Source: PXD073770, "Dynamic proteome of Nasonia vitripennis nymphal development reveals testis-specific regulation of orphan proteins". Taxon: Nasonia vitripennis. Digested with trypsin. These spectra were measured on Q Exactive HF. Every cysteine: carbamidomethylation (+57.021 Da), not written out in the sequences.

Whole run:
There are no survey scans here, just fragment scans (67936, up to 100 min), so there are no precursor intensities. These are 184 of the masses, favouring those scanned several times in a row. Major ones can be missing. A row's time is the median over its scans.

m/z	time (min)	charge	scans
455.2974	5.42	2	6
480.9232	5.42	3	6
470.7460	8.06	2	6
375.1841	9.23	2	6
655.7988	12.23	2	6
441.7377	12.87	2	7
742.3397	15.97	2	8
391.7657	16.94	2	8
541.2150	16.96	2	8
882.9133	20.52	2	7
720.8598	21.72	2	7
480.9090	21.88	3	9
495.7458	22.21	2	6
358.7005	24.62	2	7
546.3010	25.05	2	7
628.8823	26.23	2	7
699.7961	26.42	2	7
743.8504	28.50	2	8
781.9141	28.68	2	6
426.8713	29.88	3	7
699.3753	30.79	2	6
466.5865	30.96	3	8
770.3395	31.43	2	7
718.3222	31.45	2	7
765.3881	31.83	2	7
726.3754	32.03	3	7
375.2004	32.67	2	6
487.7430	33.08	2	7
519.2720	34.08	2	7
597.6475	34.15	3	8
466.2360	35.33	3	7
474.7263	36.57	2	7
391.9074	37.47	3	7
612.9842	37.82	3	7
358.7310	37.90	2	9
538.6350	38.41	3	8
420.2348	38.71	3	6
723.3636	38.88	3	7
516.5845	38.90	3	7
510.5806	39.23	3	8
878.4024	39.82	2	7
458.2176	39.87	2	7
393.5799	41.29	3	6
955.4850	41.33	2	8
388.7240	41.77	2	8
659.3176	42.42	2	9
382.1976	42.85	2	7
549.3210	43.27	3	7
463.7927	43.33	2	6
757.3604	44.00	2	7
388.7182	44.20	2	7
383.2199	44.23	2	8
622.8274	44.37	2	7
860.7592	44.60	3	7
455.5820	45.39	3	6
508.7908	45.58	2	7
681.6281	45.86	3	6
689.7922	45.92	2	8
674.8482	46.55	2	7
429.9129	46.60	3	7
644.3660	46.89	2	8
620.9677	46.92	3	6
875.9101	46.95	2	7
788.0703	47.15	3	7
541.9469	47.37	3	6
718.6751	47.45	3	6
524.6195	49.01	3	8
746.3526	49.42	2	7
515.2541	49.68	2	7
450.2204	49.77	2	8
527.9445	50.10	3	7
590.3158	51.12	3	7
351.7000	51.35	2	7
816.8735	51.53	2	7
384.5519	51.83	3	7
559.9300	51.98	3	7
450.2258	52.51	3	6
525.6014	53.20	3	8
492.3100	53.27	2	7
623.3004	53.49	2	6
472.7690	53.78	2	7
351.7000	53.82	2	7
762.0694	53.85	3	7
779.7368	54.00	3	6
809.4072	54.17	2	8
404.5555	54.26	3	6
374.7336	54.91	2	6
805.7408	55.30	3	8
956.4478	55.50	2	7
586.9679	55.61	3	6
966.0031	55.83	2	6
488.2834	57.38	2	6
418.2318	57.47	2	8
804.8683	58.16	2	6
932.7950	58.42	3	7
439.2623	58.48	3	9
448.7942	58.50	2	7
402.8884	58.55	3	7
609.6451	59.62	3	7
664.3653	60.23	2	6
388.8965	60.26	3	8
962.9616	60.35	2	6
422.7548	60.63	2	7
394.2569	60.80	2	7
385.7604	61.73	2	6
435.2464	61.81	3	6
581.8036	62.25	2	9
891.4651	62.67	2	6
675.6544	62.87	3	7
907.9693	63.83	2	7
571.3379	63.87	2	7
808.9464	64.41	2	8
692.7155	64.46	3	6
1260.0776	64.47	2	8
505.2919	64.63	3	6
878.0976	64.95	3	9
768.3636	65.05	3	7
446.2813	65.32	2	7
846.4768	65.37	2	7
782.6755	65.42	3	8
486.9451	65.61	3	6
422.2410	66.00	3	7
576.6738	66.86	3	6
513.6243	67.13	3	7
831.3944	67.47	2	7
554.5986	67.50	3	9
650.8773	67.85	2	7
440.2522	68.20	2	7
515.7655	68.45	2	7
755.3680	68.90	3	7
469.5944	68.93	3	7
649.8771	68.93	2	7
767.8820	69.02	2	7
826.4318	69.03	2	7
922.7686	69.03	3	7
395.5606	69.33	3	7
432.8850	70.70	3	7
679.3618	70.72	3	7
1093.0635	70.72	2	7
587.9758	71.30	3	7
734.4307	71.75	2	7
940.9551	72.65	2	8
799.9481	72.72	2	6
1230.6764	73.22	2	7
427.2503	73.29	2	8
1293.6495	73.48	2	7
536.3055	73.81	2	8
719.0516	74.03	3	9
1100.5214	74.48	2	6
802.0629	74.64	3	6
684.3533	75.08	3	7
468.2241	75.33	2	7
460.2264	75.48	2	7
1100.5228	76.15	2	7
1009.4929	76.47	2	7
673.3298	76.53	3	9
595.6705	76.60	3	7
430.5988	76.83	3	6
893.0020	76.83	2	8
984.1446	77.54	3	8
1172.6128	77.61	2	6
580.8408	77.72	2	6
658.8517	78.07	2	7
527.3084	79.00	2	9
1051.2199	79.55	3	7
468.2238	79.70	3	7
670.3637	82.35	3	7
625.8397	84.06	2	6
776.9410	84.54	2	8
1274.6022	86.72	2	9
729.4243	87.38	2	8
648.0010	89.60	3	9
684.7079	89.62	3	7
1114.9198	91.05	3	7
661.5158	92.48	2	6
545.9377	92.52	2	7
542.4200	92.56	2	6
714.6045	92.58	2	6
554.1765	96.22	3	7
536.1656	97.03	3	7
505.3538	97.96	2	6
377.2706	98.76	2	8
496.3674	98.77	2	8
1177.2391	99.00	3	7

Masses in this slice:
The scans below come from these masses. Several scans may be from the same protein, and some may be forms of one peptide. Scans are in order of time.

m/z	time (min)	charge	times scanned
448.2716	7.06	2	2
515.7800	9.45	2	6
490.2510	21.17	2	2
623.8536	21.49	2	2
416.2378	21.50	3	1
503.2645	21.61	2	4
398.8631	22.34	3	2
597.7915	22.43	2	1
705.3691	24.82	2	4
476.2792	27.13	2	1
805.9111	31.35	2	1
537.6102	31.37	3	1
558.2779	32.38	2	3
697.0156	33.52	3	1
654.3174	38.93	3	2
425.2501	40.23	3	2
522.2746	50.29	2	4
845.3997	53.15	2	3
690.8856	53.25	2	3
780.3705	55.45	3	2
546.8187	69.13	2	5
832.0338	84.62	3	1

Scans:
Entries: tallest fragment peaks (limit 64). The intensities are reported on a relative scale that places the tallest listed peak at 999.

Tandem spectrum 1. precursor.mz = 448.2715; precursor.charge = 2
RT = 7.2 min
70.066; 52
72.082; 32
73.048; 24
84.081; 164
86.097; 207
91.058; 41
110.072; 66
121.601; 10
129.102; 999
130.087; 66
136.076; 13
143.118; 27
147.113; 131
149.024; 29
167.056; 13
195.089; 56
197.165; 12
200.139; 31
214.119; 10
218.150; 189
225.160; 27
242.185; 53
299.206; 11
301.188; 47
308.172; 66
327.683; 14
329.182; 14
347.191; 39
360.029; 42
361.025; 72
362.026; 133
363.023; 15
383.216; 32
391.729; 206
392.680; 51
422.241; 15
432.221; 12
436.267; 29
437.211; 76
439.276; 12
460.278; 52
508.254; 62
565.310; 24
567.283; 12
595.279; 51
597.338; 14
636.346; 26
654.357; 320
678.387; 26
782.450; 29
Proposed sequence: LKGHIEAK - 0.99
Protein: Apolipophorins (100120378, A0A7M7G5E8)
Assigned peaks: [(129.10, "y(1)-H2O"), (654.36, "y(6)"), (86.10, "imm. L/I"), (391.73, "y(7)^2"), (218.15, "y(2)"), (84.08, "imm. K-NH3"), (147.11, "y(1)"), (437.21, "internal-GHIE"), (110.07, "imm. H"), (130.09, "y(1)-NH3"), (308.17, "internal-GHI"), (195.09, "internal-GH"), (242.19, "b(2)"), (460.28, "y(4)"), (347.19, "y(3)"), (383.22, "y(7)-NH3^2"), (200.14, "y(2)-H2O"), (782.45, "y(7)"), (436.27, "b(4)"), (225.16, "b(2)-NH3"), (636.35, "y(6)-H2O"), (678.39, "b(6)"), (327.68, "y(6)^2"), (329.18, "y(3)-H2O"), (597.34, "y(5)"), (299.21, "b(3)")]

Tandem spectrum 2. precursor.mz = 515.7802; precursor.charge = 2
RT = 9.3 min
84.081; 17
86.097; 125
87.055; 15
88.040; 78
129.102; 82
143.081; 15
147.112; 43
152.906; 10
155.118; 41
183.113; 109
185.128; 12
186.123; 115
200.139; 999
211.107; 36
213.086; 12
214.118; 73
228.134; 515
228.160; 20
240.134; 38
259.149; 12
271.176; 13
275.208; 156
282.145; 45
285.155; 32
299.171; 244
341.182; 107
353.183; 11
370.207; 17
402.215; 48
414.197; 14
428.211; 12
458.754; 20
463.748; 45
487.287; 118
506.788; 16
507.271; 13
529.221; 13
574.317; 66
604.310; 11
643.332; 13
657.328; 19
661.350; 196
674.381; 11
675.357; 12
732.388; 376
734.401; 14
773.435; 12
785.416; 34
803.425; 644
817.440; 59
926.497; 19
Proposed sequence: NLAASSPDKK - 0.99
Protein: Apolipophorins (100120378, A0A7M7G5E8)
Assigned peaks: [(200.14, "a(2)"), (803.43, "y(8)"), (228.13, "b(2)"), (732.39, "y(7)"), (299.17, "b(3)"), (661.35, "y(6)"), (275.21, "y(2)"), (86.10, "imm. L/I"), (487.29, "y(4)"), (341.18, "internal-PDK"), (129.10, "y(1)-H2O"), (88.04, "imm. D"), (574.32, "y(5)"), (402.22, "y(8)^2"), (282.15, "b(3)-NH3"), (147.11, "y(1)"), (211.11, "b(2)-NH3"), (785.42, "y(8)-H2O"), (458.75, "y(9)^2"), (370.21, "b(4)"), (84.08, "imm. K-NH3"), (87.06, "a(1)"), (143.08, "internal-AA"), (271.18, "a(3)"), (507.27, "precursor-NH3^2"), (185.13, "internal-LA"), (213.09, "internal-PD"), (428.21, "internal-SPDK"), (353.18, "b(4)-NH3")]

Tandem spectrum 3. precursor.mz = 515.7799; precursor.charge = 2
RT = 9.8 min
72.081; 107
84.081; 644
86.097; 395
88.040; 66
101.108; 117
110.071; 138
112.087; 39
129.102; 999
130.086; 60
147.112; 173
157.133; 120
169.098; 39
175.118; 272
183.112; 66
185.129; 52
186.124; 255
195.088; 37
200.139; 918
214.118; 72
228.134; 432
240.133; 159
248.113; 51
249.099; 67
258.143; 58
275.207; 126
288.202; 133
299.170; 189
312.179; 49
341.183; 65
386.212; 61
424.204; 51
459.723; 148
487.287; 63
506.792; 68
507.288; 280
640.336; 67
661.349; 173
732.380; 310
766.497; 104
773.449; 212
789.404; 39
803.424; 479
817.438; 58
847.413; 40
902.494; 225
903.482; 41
The same precursor as scan 2 and at about the same time. The peaks in common include that scan's b(2), b(3), y(1), y(2), y(4), y(6), y(7) and y(8).
Proposed sequence: NLAASSPDKK - 0.99
Protein: Apolipophorins (100120378, A0A7M7G5E8)
Assigned peaks: [(129.10, "y(1)-H2O"), (200.14, "a(2)"), (84.08, "imm. K-NH3"), (803.42, "y(8)"), (228.13, "b(2)"), (86.10, "imm. L/I"), (732.38, "y(7)"), (299.17, "b(3)"), (147.11, "y(1)"), (661.35, "y(6)"), (275.21, "y(2)"), (101.11, "imm. K"), (88.04, "imm. D"), (341.18, "internal-PDK"), (487.29, "y(4)"), (130.09, "y(1)-NH3")]

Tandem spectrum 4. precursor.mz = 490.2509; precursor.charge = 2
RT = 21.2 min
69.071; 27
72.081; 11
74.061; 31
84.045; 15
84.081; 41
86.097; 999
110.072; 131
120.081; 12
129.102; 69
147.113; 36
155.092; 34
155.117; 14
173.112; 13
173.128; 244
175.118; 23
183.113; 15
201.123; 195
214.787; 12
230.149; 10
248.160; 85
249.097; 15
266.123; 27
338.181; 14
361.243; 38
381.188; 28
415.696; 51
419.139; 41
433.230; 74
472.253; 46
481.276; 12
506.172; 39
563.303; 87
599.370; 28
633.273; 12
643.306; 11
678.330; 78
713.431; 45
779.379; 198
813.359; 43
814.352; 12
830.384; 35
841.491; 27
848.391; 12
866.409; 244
Proposed sequence: ISTDSDITK - 0.99
Protein: Apolipophorins (100120378, A0A7M7G5E8)
Assigned peaks: [(86.10, "imm. L/I"), (866.41, "y(8)"), (173.13, "a(2)"), (779.38, "y(7)"), (201.12, "b(2)"), (563.30, "y(5)"), (248.16, "y(2)"), (678.33, "y(6)"), (129.10, "y(1)-H2O"), (419.14, "internal-TDSD"), (84.08, "imm. K-NH3"), (361.24, "y(3)"), (147.11, "y(1)"), (74.06, "imm. T"), (381.19, "y(7)-H2O^2"), (183.11, "b(2)-H2O"), (848.39, "y(8)-H2O"), (230.15, "y(2)-H2O")]

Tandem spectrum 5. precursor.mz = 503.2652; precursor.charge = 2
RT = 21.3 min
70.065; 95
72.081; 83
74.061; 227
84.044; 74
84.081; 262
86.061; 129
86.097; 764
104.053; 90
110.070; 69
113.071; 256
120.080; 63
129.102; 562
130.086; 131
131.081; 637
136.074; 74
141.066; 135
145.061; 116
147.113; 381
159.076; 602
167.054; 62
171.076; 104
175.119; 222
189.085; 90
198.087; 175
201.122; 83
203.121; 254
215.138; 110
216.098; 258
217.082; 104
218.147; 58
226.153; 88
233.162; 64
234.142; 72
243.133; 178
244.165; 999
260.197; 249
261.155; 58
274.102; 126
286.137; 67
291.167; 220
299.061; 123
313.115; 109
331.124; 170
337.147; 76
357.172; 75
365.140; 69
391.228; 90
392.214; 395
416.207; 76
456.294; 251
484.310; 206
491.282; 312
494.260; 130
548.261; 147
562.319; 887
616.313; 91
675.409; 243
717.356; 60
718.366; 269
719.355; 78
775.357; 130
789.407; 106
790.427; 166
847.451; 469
Proposed sequence: GTGDIAVTGSK - 0.99
Protein: Apolipophorins (100120378, A0A7M7G5E8)
Assigned peaks: [(562.32, "y(6)"), (86.10, "imm. L/I"), (131.08, "a(2)"), (159.08, "b(2)"), (129.10, "y(1)-H2O"), (847.45, "y(9)"), (392.21, "y(4)"), (147.11, "y(1)"), (491.28, "y(5)"), (84.08, "imm. K-NH3"), (216.10, "b(3)"), (675.41, "y(7)"), (74.06, "imm. T"), (291.17, "y(3)"), (198.09, "b(3)-H2O"), (331.12, "b(4)"), (790.43, "y(8)"), (141.07, "b(2)-H2O"), (130.09, "y(1)-NH3"), (494.26, "precursor-H2O^2"), (274.10, "internal-TGD"), (145.06, "internal-GS"), (313.12, "b(4)-H2O"), (72.08, "imm. V"), (201.12, "internal-VT"), (234.14, "y(2)"), (286.14, "internal-GDI")]

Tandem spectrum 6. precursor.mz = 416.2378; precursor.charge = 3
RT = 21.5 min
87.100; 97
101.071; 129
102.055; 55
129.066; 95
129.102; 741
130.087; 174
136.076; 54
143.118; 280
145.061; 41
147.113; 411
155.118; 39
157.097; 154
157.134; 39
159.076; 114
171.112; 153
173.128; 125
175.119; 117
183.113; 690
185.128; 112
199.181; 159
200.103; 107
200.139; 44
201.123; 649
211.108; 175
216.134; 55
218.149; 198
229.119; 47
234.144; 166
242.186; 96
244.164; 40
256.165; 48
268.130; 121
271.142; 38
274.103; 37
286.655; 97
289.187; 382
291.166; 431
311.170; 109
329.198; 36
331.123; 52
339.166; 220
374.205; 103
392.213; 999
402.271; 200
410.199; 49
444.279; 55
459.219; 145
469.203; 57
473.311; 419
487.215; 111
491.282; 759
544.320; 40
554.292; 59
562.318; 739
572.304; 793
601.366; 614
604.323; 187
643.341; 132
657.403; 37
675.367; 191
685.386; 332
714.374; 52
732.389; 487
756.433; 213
Compared with scan 5, this peptide measures about 241.18 Da heavier. Recurring here: that scan's y(1), y(2), y(3), y(4), y(5) and y(6). Moved by the same mass: that scan's b(4) to 572.30 (b(6) here).
Proposed sequence: IKGTGDIAVTGSK - 0.99
Protein: Apolipophorins (100120378, A0A7M7G5E8)
Assigned peaks: [(392.21, "y(4)"), (572.30, "b(6)"), (491.28, "y(5)"), (129.10, "y(1)-H2O"), (562.32, "y(6)"), (183.11, "internal-VT-H2O"), (201.12, "internal-VT"), (291.17, "y(3)"), (147.11, "y(1)"), (685.39, "b(7)"), (143.12, "internal-AV-CO"), (130.09, "y(1)-NH3"), (234.14, "y(2)"), (171.11, "internal-AV"), (173.13, "internal-VT-CO"), (159.08, "internal-GT"), (185.13, "internal-IA"), (374.21, "y(4)-H2O"), (286.66, "b(6)^2"), (242.19, "b(2)"), (554.29, "b(6)-H2O"), (216.13, "y(2)-H2O"), (331.12, "internal-GTGD"), (229.12, "internal-DI"), (145.06, "internal-GS"), (157.13, "internal-IA-CO"), (274.10, "internal-TGD"), (329.20, "y(7)-H2O^2")]

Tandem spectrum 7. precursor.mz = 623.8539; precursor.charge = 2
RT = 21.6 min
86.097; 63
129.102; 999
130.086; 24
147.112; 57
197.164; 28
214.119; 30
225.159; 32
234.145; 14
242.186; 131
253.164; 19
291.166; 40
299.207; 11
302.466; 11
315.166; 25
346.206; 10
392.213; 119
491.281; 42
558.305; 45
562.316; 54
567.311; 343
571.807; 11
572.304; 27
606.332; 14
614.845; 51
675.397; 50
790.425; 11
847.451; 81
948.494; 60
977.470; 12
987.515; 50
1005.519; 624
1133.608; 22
The same neutral mass as scan 6, in a different charge state and at about the same time. Recurring here: scan 6's b(2), b(6), y(1), y(2), y(3), y(4), y(5) and y(6).
Proposed sequence: IKGTGDIAVTGSK - 0.99
Protein: Apolipophorins (100120378, A0A7M7G5E8)
Assigned peaks: [(129.10, "y(1)-H2O"), (1005.52, "y(11)"), (567.31, "y(12)^2"), (242.19, "b(2)"), (392.21, "y(4)"), (847.45, "y(9)"), (86.10, "imm. L/I"), (948.49, "y(10)"), (147.11, "y(1)"), (562.32, "y(6)"), (614.85, "precursor-H2O^2"), (987.52, "y(11)-H2O"), (675.40, "y(7)"), (558.31, "y(12)-H2O^2"), (491.28, "y(5)"), (291.17, "y(3)"), (225.16, "b(2)-NH3"), (572.30, "b(6)"), (130.09, "y(1)-NH3"), (1133.61, "y(12)"), (234.15, "y(2)"), (790.43, "y(8)"), (299.21, "b(3)")]

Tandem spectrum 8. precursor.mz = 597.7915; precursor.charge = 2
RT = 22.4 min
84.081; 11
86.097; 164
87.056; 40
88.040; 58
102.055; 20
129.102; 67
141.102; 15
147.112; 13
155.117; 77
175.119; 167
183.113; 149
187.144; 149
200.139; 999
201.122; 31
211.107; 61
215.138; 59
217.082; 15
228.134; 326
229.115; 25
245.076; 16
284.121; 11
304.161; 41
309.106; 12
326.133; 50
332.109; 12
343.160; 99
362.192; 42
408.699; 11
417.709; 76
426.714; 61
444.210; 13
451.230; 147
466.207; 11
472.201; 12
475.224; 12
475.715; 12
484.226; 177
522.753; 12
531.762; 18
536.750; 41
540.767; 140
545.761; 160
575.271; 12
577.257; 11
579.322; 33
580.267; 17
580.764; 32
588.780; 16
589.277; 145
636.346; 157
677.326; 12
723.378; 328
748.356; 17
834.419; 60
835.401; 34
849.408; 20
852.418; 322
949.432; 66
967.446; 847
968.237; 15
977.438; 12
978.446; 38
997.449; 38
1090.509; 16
Proposed sequence: NLDESGKFER - 0.99
Protein: Apolipophorins (100120378, A0A7M7G5E8)
Assigned peaks: [(200.14, "a(2)"), (967.45, "y(8)"), (723.38, "y(6)"), (228.13, "b(2)"), (852.42, "y(7)"), (484.23, "y(8)^2"), (175.12, "y(1)"), (86.10, "imm. L/I"), (636.35, "y(5)"), (451.23, "y(3)"), (589.28, "precursor-NH3^2"), (540.77, "y(9)^2"), (343.16, "b(3)"), (417.71, "y(7)-H2O^2"), (949.43, "y(8)-H2O"), (426.71, "y(7)^2"), (211.11, "b(2)-NH3"), (88.04, "imm. D"), (326.13, "b(3)-NH3"), (362.19, "y(6)^2"), (304.16, "y(2)"), (87.06, "a(1)"), (579.32, "y(4)"), (201.12, "internal-LD-CO"), (229.12, "internal-LD"), (102.06, "imm. E"), (531.76, "y(9)-H2O^2"), (245.08, "internal-DE"), (588.78, "precursor-H2O^2"), (217.08, "internal-ES"), (444.21, "a(4)"), (475.22, "y(8)-H2O^2"), (332.11, "internal-DES"), (475.72, "y(8)-NH3^2"), (472.20, "b(4)"), (84.08, "imm. K-NH3")]

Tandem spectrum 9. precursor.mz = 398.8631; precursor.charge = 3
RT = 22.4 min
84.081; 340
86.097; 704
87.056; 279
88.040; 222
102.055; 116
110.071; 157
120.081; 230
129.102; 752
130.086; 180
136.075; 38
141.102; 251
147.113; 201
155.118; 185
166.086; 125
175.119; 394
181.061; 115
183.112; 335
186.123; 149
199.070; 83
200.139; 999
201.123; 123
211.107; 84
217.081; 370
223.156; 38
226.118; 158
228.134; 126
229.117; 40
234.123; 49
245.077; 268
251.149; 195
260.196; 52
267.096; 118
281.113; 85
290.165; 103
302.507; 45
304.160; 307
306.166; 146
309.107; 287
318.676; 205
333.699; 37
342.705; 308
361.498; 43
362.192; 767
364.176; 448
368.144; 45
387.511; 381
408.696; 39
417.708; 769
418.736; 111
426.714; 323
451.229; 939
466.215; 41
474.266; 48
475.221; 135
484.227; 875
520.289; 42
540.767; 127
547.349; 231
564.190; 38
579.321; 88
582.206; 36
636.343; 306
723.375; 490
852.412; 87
Same neutral mass as scan 8, at another charge and at about the same time. Shared peaks include scan 8's y(4), y(5), y(6), y(6)^2, y(7), y(7)^2, y(8)^2 and y(9)^2.
Proposed sequence: NLDESGKFER - 0.99
Protein: Apolipophorins (100120378, A0A7M7G5E8)
Assigned peaks: [(200.14, "a(2)"), (451.23, "y(3)"), (484.23, "y(8)^2"), (417.71, "y(7)-H2O^2"), (362.19, "y(6)^2"), (86.10, "imm. L/I"), (723.38, "y(6)"), (175.12, "y(1)"), (217.08, "internal-ES"), (84.08, "imm. K-NH3"), (426.71, "y(7)^2"), (304.16, "y(2)"), (636.34, "y(5)"), (87.06, "a(1)"), (245.08, "internal-DE"), (120.08, "imm. F"), (88.04, "imm. D"), (318.68, "y(5)^2"), (226.12, "y(3)^2"), (186.12, "internal-GK"), (475.22, "y(8)-H2O^2"), (540.77, "y(9)^2"), (228.13, "b(2)"), (201.12, "internal-LD-CO"), (102.06, "imm. E"), (290.17, "y(4)^2"), (579.32, "y(4)"), (852.41, "y(7)"), (211.11, "b(2)-NH3"), (199.07, "internal-ES-H2O"), (229.12, "internal-LD")]

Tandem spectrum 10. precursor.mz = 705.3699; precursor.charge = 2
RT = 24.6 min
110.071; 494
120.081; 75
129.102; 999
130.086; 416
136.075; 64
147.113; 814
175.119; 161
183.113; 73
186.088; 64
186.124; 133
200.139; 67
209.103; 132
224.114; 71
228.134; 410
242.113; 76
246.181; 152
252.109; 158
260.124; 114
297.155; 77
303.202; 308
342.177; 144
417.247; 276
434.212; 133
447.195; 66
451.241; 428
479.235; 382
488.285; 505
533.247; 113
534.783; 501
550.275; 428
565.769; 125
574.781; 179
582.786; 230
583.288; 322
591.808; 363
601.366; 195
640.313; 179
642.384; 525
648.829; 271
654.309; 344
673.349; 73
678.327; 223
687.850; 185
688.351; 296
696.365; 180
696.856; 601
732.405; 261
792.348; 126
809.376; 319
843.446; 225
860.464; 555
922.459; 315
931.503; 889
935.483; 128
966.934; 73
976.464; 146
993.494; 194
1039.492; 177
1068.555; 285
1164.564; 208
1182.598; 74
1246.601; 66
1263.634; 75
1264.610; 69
Proposed sequence: LNNHAQMIANGVK - 0.99
Protein: Apolipophorins (100120378, A0A7M7G5E8)
Assigned peaks: [(129.10, "y(1)-H2O"), (931.50, "y(9)"), (147.11, "y(1)"), (696.86, "precursor-NH3^2"), (860.46, "y(8)"), (488.29, "y(5)"), (534.78, "y(10)^2"), (110.07, "imm. H"), (451.24, "a(4)"), (550.28, "b(5)"), (130.09, "y(1)-NH3"), (228.13, "b(2)"), (479.24, "b(4)"), (591.81, "y(11)^2"), (583.29, "y(11)-NH3^2"), (809.38, "b(7)"), (922.46, "b(8)"), (303.20, "y(3)"), (1068.56, "y(10)"), (417.25, "y(4)"), (648.83, "y(12)^2"), (732.41, "y(7)"), (582.79, "b(11)^2"), (843.45, "y(8)-NH3"), (678.33, "b(6)"), (1164.56, "b(11)"), (601.37, "y(6)"), (993.49, "b(9)"), (696.37, "precursor-H2O^2"), (640.31, "y(12)-NH3^2"), (252.11, "internal-NH"), (246.18, "y(2)"), (976.46, "b(9)-NH3"), (342.18, "b(3)"), (209.10, "internal-HA"), (792.35, "b(7)-NH3"), (533.25, "b(5)-NH3"), (1263.63, "b(12)"), (1182.60, "y(11)"), (224.11, "internal-NH-CO"), (200.14, "a(2)"), (1246.60, "b(12)-NH3"), (186.09, "internal-AN")]

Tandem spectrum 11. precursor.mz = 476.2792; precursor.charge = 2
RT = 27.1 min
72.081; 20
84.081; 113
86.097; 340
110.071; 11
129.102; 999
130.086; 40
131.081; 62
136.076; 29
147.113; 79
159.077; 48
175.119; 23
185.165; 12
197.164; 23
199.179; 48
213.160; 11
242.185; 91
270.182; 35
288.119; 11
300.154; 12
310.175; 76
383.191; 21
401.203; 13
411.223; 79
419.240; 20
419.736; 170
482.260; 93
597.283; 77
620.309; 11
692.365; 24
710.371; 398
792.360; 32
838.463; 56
Proposed sequence: IKLDATYK - 0.99
Protein: Apolipophorins (100120378, A0A7M7G5E8)
Assigned peaks: [(129.10, "y(1)-H2O"), (710.37, "y(6)"), (86.10, "imm. L/I"), (419.74, "y(7)^2"), (84.08, "imm. K-NH3"), (482.26, "y(4)"), (242.19, "b(2)"), (411.22, "y(3)"), (147.11, "y(1)"), (597.28, "y(5)"), (310.18, "y(2)"), (838.46, "y(7)"), (130.09, "y(1)-NH3"), (136.08, "imm. Y"), (692.37, "y(6)-H2O"), (401.20, "internal-LDAT"), (300.15, "internal-LDA"), (288.12, "internal-DAT")]

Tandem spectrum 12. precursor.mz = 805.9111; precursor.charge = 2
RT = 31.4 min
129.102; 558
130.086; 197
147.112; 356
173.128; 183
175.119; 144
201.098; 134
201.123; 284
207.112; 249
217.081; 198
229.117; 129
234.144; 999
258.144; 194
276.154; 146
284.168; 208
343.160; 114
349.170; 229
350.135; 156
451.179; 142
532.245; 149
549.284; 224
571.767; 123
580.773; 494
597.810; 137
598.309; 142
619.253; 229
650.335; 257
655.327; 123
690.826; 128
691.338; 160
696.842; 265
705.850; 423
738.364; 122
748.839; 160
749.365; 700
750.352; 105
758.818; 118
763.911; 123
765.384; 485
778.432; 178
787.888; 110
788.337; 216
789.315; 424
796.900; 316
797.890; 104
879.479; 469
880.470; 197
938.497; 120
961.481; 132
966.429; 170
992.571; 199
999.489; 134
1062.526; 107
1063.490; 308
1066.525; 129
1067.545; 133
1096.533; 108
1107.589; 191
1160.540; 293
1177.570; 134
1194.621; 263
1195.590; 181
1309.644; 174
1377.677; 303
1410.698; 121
Against scan 4, this peptide measures about 631.32 Da heavier. Recurring here: that scan's b(2) and y(1). Shifted by that mass: that scan's y(2) to 879.48 (y(8) here), y(3) to 992.57 (y(9) here), y(5) to 1194.62 (y(11) here), y(6) to 1309.64 (y(12) here), y(7) to 1410.70 (y(13) here).
Proposed sequence: ISTDSDITKTSIDSK - 0.99
Protein: Apolipophorins (100120378, A0A7M7G5E8)
Assigned peaks: [(234.14, "y(2)"), (749.37, "y(14)^2"), (129.10, "y(1)-H2O"), (879.48, "y(8)"), (705.85, "y(13)^2"), (147.11, "y(1)"), (796.90, "precursor-H2O^2"), (1377.68, "b(13)"), (201.12, "b(2)"), (696.84, "y(13)-H2O^2"), (1194.62, "y(11)"), (650.34, "y(6)"), (349.17, "y(3)"), (619.25, "b(6)"), (549.28, "y(5)"), (992.57, "y(9)"), (217.08, "internal-TD"), (130.09, "y(1)-NH3"), (1107.59, "y(10)"), (173.13, "a(2)"), (778.43, "y(7)"), (1309.64, "y(12)"), (598.31, "y(11)^2 iso1"), (597.81, "y(11)^2"), (961.48, "b(9)"), (229.12, "internal-DI"), (655.33, "y(12)^2"), (1410.70, "y(13)"), (1062.53, "b(10)")]

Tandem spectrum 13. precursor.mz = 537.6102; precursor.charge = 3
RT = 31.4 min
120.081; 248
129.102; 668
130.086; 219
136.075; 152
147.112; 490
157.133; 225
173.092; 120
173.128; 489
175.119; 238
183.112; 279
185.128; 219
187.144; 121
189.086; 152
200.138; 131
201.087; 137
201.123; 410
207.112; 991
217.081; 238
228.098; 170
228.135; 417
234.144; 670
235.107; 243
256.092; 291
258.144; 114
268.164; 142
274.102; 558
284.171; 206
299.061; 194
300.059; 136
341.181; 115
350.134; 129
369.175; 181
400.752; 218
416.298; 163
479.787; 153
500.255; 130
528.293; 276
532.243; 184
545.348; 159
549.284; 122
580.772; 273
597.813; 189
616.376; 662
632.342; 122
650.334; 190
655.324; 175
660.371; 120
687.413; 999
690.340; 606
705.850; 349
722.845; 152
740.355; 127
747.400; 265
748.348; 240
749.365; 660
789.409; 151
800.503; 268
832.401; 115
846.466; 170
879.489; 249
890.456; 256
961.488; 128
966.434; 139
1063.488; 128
The same neutral mass as scan 12, in a different charge state and at about the same time. The peaks in common include scan 12's y(1), y(2), y(5), y(6), y(11)^2, y(12)^2, y(13)^2 and y(14)^2.
Proposed sequence: ISTDSDITKTSIDSK - 0.99
Protein: Apolipophorins (100120378, A0A7M7G5E8)
Assigned peaks: [(234.14, "y(2)"), (129.10, "y(1)-H2O"), (749.37, "y(14)^2"), (147.11, "y(1)"), (173.13, "a(2)"), (201.12, "b(2)"), (705.85, "y(13)^2"), (183.11, "b(2)-H2O"), (130.09, "y(1)-NH3"), (650.33, "y(6)"), (597.81, "y(11)^2"), (655.32, "y(12)^2"), (961.49, "b(9)"), (740.36, "y(14)-H2O^2"), (549.28, "y(5)")]
Probably co-isolated: DGTLAAELRK, charge 2, m/z 537.30; its peaks: b(3) 274.10, y(3) 416.30, y(5) 616.38, y(6) 687.41

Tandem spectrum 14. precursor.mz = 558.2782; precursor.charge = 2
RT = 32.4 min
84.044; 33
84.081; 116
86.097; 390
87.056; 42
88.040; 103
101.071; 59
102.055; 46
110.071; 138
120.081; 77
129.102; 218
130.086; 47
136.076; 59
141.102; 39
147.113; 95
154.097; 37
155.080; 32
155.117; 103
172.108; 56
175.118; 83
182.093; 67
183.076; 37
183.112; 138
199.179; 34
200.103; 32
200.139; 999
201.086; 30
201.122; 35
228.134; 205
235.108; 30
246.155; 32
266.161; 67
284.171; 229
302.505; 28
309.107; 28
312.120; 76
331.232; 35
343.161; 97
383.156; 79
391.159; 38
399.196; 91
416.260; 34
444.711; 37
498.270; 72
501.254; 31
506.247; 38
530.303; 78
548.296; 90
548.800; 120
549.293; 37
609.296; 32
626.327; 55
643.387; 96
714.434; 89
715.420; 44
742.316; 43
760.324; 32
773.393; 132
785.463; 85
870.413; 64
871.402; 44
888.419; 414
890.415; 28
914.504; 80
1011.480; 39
Proposed sequence: NIDFQVDHK - 0.99
Protein: Apolipophorins (100120378, A0A7M7G5E8)
Assigned peaks: [(200.14, "a(2)"), (888.42, "y(7)"), (86.10, "imm. L/I"), (284.17, "y(2)"), (129.10, "y(1)-H2O"), (228.13, "b(2)"), (110.07, "imm. H"), (773.39, "y(6)"), (84.08, "imm. K-NH3"), (88.04, "imm. D"), (343.16, "b(3)"), (147.11, "y(1)"), (399.20, "y(3)"), (120.08, "imm. F"), (498.27, "y(4)"), (266.16, "y(2)-H2O"), (870.41, "y(7)-H2O"), (101.07, "imm. Q"), (626.33, "y(5)"), (130.09, "y(1)-NH3"), (871.40, "y(7)-NH3"), (87.06, "a(1)"), (391.16, "internal-DFQ"), (444.71, "y(7)^2"), (84.04, "imm. Q-NH3"), (609.30, "y(5)-NH3"), (501.25, "y(8)^2")]

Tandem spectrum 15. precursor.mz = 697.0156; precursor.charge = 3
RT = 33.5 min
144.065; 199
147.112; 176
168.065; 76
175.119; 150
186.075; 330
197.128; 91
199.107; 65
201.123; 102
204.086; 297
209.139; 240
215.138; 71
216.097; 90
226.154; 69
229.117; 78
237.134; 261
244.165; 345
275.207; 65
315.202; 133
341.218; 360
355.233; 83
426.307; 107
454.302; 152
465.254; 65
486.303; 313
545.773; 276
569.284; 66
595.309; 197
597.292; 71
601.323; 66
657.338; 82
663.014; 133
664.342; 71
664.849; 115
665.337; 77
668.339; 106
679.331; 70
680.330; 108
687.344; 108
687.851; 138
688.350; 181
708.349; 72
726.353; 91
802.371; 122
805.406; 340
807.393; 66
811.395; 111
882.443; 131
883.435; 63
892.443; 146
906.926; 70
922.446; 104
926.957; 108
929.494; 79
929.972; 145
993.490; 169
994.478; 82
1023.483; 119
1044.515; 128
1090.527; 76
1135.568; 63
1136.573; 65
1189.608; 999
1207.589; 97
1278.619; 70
Proposed sequence: HVANFEIAYDAEKDPNKK - 0.99
Protein: Apolipophorins (100120378, A0A7M7G5E8)
Assigned peaks: [(486.30, "y(4)"), (237.13, "b(2)"), (209.14, "a(2)"), (688.35, "y(12)-NH3^2 iso1"), (147.11, "y(1)"), (687.85, "y(12)-NH3^2"), (882.44, "b(8)"), (1044.52, "y(9)"), (802.37, "b(14)^2"), (811.40, "b(7)"), (687.34, "y(12)-H2O^2"), (926.96, "y(16)^2"), (1207.59, "y(10)"), (929.49, "y(8)"), (1278.62, "y(11)"), (601.32, "y(5)"), (569.28, "b(5)"), (465.25, "y(8)^2"), (275.21, "y(2)")]

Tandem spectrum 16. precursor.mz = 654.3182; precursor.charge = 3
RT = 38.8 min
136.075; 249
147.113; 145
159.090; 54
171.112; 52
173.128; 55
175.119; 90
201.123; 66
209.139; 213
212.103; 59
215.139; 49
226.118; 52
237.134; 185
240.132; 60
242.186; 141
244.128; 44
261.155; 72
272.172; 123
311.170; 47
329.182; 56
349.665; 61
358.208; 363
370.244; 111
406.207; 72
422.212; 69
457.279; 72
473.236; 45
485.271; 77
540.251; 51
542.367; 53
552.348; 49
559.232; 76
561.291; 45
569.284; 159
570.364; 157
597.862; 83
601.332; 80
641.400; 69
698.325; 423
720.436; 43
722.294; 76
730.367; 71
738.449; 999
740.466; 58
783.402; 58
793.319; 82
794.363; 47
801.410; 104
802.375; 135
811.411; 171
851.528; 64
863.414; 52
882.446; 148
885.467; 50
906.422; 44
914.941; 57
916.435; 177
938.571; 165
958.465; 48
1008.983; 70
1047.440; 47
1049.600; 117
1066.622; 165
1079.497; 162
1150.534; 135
Against scan 15, the neutral mass is about 128.09 Da lighter. Recurring here: that scan's b(2), b(5), b(7), b(8), b(14)^2 and y(1). Moved by the same mass: scan 15's y(4) to 358.21 (y(3) here), y(5) to 473.24 (y(4) here), y(8) to 801.41 (y(7) here), y(9) to 916.44 (y(8) here), y(10) to 1079.50 (y(9) here).
Proposed sequence: HVANFEIAYDAEKDPNK - 0.99
Protein: Apolipophorins (100120378, A0A7M7G5E8)
Assigned peaks: [(698.33, "b(6)"), (358.21, "y(3)"), (136.08, "imm. Y"), (209.14, "a(2)"), (237.13, "b(2)"), (916.44, "y(8)"), (811.41, "b(7)"), (1079.50, "y(9)"), (569.28, "b(5)"), (882.45, "b(8)"), (147.11, "y(1)"), (802.38, "b(14)^2"), (1150.53, "y(10)"), (801.41, "y(7)"), (601.33, "y(5)"), (406.21, "b(7)^2"), (261.16, "y(2)"), (730.37, "y(6)"), (422.21, "b(4)"), (349.67, "b(6)^2"), (212.10, "internal-PN"), (783.40, "y(7)-H2O"), (329.18, "internal-AEK"), (171.11, "internal-VA"), (540.25, "y(9)^2"), (311.17, "internal-AEK-H2O"), (473.24, "y(4)"), (244.13, "y(2)-NH3")]
Probably co-isolated: LKQSLPPGLQVK, charge 2, m/z 654.40; its peaks: b(2) 242.19, b(3) 370.24, b(4) 457.28, b(5) 570.36, y(6) 641.40, y(7) 738.45, y(8) 851.53, y(9) 938.57, y(10) 1066.62

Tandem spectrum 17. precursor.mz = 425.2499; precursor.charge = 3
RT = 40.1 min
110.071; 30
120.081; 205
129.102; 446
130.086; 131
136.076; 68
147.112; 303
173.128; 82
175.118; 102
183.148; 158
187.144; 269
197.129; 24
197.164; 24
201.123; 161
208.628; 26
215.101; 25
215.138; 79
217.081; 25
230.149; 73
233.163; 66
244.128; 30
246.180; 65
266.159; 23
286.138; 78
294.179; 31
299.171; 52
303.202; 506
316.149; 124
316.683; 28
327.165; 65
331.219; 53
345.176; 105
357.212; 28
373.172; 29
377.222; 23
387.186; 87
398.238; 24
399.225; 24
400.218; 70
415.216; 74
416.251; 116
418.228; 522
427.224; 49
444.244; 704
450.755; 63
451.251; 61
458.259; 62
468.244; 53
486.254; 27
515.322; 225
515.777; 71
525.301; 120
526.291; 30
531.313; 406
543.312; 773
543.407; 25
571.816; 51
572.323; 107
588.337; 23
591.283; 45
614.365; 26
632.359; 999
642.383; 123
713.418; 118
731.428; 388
Proposed sequence: KTDVVVTIDGVK - 0.99
Protein: Apolipophorins (100120378, A0A7M7G5E8)
Assigned peaks: [(632.36, "y(6)"), (543.31, "b(5)"), (444.24, "b(4)"), (418.23, "y(4)"), (303.20, "y(3)"), (129.10, "y(1)-H2O"), (531.31, "y(5)"), (731.43, "y(7)"), (147.11, "y(1)"), (187.14, "internal-TI-CO"), (201.12, "internal-VT"), (130.09, "y(1)-NH3"), (316.15, "internal-TDV"), (642.38, "b(6)"), (525.30, "b(5)-H2O"), (713.42, "y(7)-H2O"), (416.25, "a(4)"), (345.18, "b(3)"), (387.19, "internal-TIDG"), (173.13, "internal-VT-CO"), (215.14, "internal-TI"), (286.14, "internal-IDG"), (415.22, "internal-TDVV"), (230.15, "b(2)"), (400.22, "y(4)-H2O"), (246.18, "y(2)"), (327.17, "b(3)-H2O"), (526.29, "b(5)-NH3"), (357.21, "y(7)-H2O^2"), (316.68, "y(6)^2"), (215.10, "internal-DV"), (217.08, "internal-TD"), (197.13, "internal-TI-H2O"), (266.16, "y(5)^2")]

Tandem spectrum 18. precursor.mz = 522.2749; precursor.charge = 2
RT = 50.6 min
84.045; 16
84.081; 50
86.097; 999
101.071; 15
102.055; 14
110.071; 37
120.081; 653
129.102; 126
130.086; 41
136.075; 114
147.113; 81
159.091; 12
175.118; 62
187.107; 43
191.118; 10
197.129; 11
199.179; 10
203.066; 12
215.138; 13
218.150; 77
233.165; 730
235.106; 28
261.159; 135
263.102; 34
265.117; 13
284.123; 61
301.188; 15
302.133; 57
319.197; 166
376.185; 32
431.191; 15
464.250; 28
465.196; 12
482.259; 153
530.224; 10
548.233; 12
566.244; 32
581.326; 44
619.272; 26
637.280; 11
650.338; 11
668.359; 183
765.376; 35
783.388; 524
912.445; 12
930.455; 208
Proposed sequence: LFDSVYTAK - 0.99
Protein: Apolipophorins (100120378, A0A7M7G5E8)
Assigned peaks: [(86.10, "imm. L/I"), (233.17, "a(2)"), (120.08, "imm. F"), (783.39, "y(7)"), (930.46, "y(8)"), (668.36, "y(6)"), (319.20, "y(3)"), (482.26, "y(4)"), (261.16, "b(2)"), (129.10, "y(1)-H2O"), (136.08, "imm. Y"), (147.11, "y(1)"), (218.15, "y(2)"), (284.12, "internal-DSV-H2O"), (302.13, "internal-DSV"), (84.08, "imm. K-NH3"), (581.33, "y(5)"), (187.11, "internal-SV"), (130.09, "y(1)-NH3"), (765.38, "y(7)-H2O"), (263.10, "internal-FD"), (376.19, "b(3)"), (464.25, "y(4)-H2O"), (235.11, "internal-FD-CO"), (301.19, "y(3)-H2O"), (265.12, "internal-YT"), (465.20, "internal-DSVY"), (203.07, "internal-DS"), (912.45, "y(8)-H2O")]

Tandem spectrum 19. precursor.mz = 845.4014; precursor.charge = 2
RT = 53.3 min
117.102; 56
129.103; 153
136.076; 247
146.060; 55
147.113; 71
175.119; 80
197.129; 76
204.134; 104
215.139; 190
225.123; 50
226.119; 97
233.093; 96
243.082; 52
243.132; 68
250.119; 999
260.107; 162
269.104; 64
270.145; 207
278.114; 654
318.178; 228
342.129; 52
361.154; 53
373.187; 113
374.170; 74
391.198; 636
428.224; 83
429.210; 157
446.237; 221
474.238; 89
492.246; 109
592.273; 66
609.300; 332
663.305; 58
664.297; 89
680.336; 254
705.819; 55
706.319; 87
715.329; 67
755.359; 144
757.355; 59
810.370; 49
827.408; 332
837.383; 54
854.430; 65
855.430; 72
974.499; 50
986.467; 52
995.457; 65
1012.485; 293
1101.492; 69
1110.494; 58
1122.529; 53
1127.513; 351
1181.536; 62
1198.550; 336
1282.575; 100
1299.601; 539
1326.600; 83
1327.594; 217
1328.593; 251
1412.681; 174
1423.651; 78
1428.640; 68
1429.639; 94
Proposed sequence: NYLTADGQFAYQNGK - 0.90
Protein: Apolipophorins (100120378, A0A7M7G5E8)
Assigned peaks: [(250.12, "a(2)"), (278.11, "b(2)"), (391.20, "b(3)"), (1299.60, "y(12)"), (1127.51, "y(10)"), (1198.55, "y(11)"), (609.30, "y(5)"), (827.41, "y(7)"), (1012.49, "y(9)"), (680.34, "y(6)"), (136.08, "imm. Y"), (318.18, "y(3)"), (446.24, "y(4)"), (215.14, "internal-LT"), (1412.68, "y(13)"), (260.11, "b(2)-H2O"), (429.21, "y(4)-NH3"), (129.10, "y(1)-H2O"), (373.19, "b(3)-H2O"), (492.25, "b(4)"), (204.13, "y(2)"), (1282.58, "y(12)-NH3"), (474.24, "b(4)-H2O"), (428.22, "y(4)-H2O"), (197.13, "internal-LT-H2O"), (374.17, "b(3)-NH3"), (147.11, "y(1)"), (592.27, "y(5)-NH3"), (995.46, "y(9)-NH3"), (663.31, "y(6)-NH3"), (1110.49, "y(10)-NH3")]

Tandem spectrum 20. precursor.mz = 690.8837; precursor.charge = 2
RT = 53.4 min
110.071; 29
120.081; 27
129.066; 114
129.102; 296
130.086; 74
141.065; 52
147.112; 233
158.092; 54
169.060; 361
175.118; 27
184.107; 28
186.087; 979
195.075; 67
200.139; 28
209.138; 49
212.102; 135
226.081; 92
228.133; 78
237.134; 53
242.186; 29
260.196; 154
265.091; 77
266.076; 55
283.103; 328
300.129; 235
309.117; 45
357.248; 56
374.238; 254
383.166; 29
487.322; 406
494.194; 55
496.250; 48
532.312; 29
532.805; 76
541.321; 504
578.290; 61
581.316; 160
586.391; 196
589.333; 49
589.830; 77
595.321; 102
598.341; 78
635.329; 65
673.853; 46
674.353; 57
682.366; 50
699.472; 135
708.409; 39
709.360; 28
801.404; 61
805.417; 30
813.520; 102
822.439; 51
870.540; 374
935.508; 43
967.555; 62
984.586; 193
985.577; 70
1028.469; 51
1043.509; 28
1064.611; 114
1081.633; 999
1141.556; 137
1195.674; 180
Proposed sequence: GQNPNGNLVLNLK - 0.99
Protein: Apolipophorins (100120378, A0A7M7G5E8)
Assigned peaks: [(1081.63, "y(10)"), (186.09, "b(2)"), (541.32, "y(10)^2"), (487.32, "y(4)"), (870.54, "y(8)"), (169.06, "b(2)-NH3"), (283.10, "b(3)-NH3"), (129.10, "y(1)-H2O"), (374.24, "y(3)"), (300.13, "b(3)"), (147.11, "y(1)"), (586.39, "y(5)"), (984.59, "y(9)"), (1195.67, "y(11)"), (260.20, "y(2)"), (699.47, "y(6)"), (212.10, "internal-NP"), (1064.61, "y(10)-NH3"), (595.32, "internal-PNGNLV"), (813.52, "y(7)"), (598.34, "y(11)^2"), (228.13, "internal-NL"), (589.83, "y(11)-NH3^2"), (532.81, "y(10)-NH3^2"), (130.09, "y(1)-NH3"), (967.56, "y(9)-NH3"), (494.19, "b(5)-NH3"), (158.09, "a(2)"), (682.37, "precursor-NH3^2"), (496.25, "internal-PNGNL"), (242.19, "y(2)-H2O"), (383.17, "internal-NPNG"), (184.11, "internal-NP-CO"), (200.14, "internal-NL-CO")]

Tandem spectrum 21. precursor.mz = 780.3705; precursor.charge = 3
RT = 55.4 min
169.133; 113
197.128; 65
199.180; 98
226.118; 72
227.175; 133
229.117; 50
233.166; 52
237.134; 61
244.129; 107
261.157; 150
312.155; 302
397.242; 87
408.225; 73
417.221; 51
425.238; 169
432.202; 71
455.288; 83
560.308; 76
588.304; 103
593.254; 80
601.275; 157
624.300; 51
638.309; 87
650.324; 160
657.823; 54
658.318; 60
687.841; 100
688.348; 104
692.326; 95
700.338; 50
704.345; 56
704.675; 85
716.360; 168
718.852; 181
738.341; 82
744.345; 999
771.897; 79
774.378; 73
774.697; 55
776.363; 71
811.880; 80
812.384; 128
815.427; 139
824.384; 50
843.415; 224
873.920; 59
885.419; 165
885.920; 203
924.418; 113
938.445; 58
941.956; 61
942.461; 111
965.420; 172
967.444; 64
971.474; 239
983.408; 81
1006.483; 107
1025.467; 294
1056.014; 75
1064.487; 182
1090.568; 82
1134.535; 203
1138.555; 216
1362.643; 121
Proposed sequence: YGDKEVTGDVHLTWNSEFNK - 0.99
Protein: Apolipophorins (100120378, A0A7M7G5E8)
Assigned peaks: [(1025.47, "y(8)"), (1138.56, "y(9)"), (1064.49, "b(10)"), (965.42, "b(9)"), (601.28, "b(11)^2"), (261.16, "y(2)"), (924.42, "y(7)"), (244.13, "y(2)-NH3"), (688.35, "y(11)^2 iso1"), (687.84, "y(11)^2"), (692.33, "b(6)"), (638.31, "y(10)^2"), (738.34, "y(6)"), (593.25, "b(5)"), (408.23, "y(3)"), (774.38, "precursor-H2O^3"), (873.92, "y(15)^2"), (938.45, "y(16)^2"), (774.70, "precursor-NH3^3"), (657.82, "b(12)^2"), (624.30, "y(5)"), (824.38, "y(14)^2")]
Probably co-isolated: PVDLYQVPGSAPCR, charge 2, m/z 779.89; its peaks: b(2) 197.13, b(3) 312.16, b(4) 425.24, y(3) 432.20, b(5) 588.30, b(6) 716.36, y(7) 744.35, b(7) 815.43, y(8) 843.42, y(9) 971.47, y(10) 1134.54, y(12) 1362.64

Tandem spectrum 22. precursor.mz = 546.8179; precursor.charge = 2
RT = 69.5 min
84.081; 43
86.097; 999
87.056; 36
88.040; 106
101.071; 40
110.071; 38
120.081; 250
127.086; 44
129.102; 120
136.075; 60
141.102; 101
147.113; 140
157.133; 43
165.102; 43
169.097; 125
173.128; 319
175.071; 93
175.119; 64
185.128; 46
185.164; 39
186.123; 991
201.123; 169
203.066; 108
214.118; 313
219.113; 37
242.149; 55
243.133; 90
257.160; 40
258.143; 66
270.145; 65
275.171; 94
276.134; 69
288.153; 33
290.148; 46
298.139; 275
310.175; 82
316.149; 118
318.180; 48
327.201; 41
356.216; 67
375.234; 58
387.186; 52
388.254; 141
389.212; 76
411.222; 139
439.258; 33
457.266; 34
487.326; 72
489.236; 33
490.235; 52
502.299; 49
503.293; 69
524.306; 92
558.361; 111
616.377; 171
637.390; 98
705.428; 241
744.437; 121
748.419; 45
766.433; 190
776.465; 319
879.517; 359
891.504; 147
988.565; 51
Proposed sequence: NVIEILTYK - 0.99
Protein: Apolipophorins (100120378, A0A7M7G5E8)
Assigned peaks: [(86.10, "imm. L/I"), (186.12, "a(2)"), (879.52, "y(7)"), (214.12, "b(2)"), (766.43, "y(6)"), (147.11, "y(1)"), (411.22, "y(3)"), (129.10, "y(1)-H2O"), (637.39, "y(5)"), (524.31, "y(4)"), (243.13, "internal-IE"), (310.18, "y(2)"), (356.22, "internal-IEI"), (136.08, "imm. Y"), (748.42, "y(6)-H2O"), (84.08, "imm. K-NH3"), (327.20, "b(3)"), (87.06, "a(1)"), (457.27, "internal-EILT")]
Probably co-isolated: DSIAFAVLQK, charge 2, m/z 546.31; its peaks: b(2) 203.07, y(2) 275.17, b(3) 316.15, b(4) 387.19, y(3) 388.25, y(4) 487.33, y(5) 558.36, y(6) 705.43, y(7) 776.47

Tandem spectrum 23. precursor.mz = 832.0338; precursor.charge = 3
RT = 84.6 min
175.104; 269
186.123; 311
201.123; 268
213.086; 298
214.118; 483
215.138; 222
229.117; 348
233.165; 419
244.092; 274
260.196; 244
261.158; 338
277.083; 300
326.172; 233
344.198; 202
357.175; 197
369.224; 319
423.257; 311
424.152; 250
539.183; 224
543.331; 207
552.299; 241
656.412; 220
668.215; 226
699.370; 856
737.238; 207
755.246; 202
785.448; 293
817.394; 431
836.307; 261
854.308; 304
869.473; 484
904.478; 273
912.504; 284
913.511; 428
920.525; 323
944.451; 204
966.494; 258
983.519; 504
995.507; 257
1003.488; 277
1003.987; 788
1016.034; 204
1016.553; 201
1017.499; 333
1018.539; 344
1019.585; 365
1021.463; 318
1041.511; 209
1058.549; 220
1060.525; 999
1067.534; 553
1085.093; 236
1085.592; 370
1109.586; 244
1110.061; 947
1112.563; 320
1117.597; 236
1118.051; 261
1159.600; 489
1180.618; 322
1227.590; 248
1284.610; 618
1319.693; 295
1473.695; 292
Proposed sequence: M[Oxidation]EFDESVLDQGDENGIFEYIK - 0.99
Protein: Apolipophorins (100120378, A0A7M7G5E8)
Assigned peaks: [(699.37, "y(5)"), (1284.61, "y(11)"), (983.52, "y(8)"), (869.47, "y(7)"), (1112.56, "y(9)"), (423.26, "y(3)"), (854.31, "b(7)"), (277.08, "b(2)"), (213.09, "b(2)-CH4SO"), (836.31, "b(7)-H2O"), (966.49, "y(8)-NH3"), (424.15, "b(3)"), (1227.59, "y(10)"), (260.20, "y(2)"), (552.30, "y(4)"), (668.22, "b(5)"), (539.18, "b(4)"), (737.24, "b(6)-H2O"), (755.25, "b(6)"), (357.18, "internal-LDQ")]

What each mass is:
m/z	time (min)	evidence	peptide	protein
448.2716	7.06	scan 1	LKGHIEAK	Apolipophorins (A0A7M7G5E8)
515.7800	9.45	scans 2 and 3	NLAASSPDKK	Apolipophorins (A0A7M7G5E8)
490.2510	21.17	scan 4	ISTDSDITK	Apolipophorins (A0A7M7G5E8)
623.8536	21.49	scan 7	IKGTGDIAVTGSK	Apolipophorins (A0A7M7G5E8)
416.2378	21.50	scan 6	IKGTGDIAVTGSK	Apolipophorins (A0A7M7G5E8)
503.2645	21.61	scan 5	GTGDIAVTGSK	Apolipophorins (A0A7M7G5E8)
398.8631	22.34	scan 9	NLDESGKFER	Apolipophorins (A0A7M7G5E8)
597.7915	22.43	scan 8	NLDESGKFER	Apolipophorins (A0A7M7G5E8)
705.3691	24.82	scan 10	LNNHAQMIANGVK	Apolipophorins (A0A7M7G5E8)
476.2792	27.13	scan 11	IKLDATYK	Apolipophorins (A0A7M7G5E8)
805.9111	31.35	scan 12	ISTDSDITKTSIDSK	Apolipophorins (A0A7M7G5E8)
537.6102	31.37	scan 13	ISTDSDITKTSIDSK	Apolipophorins (A0A7M7G5E8)
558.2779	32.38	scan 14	NIDFQVDHK	Apolipophorins (A0A7M7G5E8)
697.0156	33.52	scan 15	HVANFEIAYDAEKDPNKK	Apolipophorins (A0A7M7G5E8)
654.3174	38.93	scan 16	HVANFEIAYDAEKDPNK	Apolipophorins (A0A7M7G5E8)
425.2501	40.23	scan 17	KTDVVVTIDGVK	Apolipophorins (A0A7M7G5E8)
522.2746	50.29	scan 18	LFDSVYTAK	Apolipophorins (A0A7M7G5E8)
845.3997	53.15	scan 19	NYLTADGQFAYQNGK	Apolipophorins (A0A7M7G5E8)
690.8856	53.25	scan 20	GQNPNGNLVLNLK	Apolipophorins (A0A7M7G5E8)
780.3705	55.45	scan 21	YGDKEVTGDVHLTWNSEFNK	Apolipophorins (A0A7M7G5E8)
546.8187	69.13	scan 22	NVIEILTYK	Apolipophorins (A0A7M7G5E8)
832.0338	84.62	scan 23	M[Oxidation]EFDESVLDQGDENGIFEYIK	Apolipophorins (A0A7M7G5E8)

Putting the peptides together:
- Scans 1, 2, 3, 4, 5, 6, 7, 8, 9, 10, 11, 12, 13, 14, 15, 16, 17, 18, 19, 20, 21, 22 and 23: 19 peptides of Apolipophorins (100120378, A0A7M7G5E8). These scans cover residues 1398-1410, 1421-1448, 1464-1494, 1497-1520, 1603-1611, 1628-1637, 1699-1706, 1717-1737, 1749-1756, 1762-1771, 1810-1829, 1845-1853 and 1861-1872 of its 3385 residues.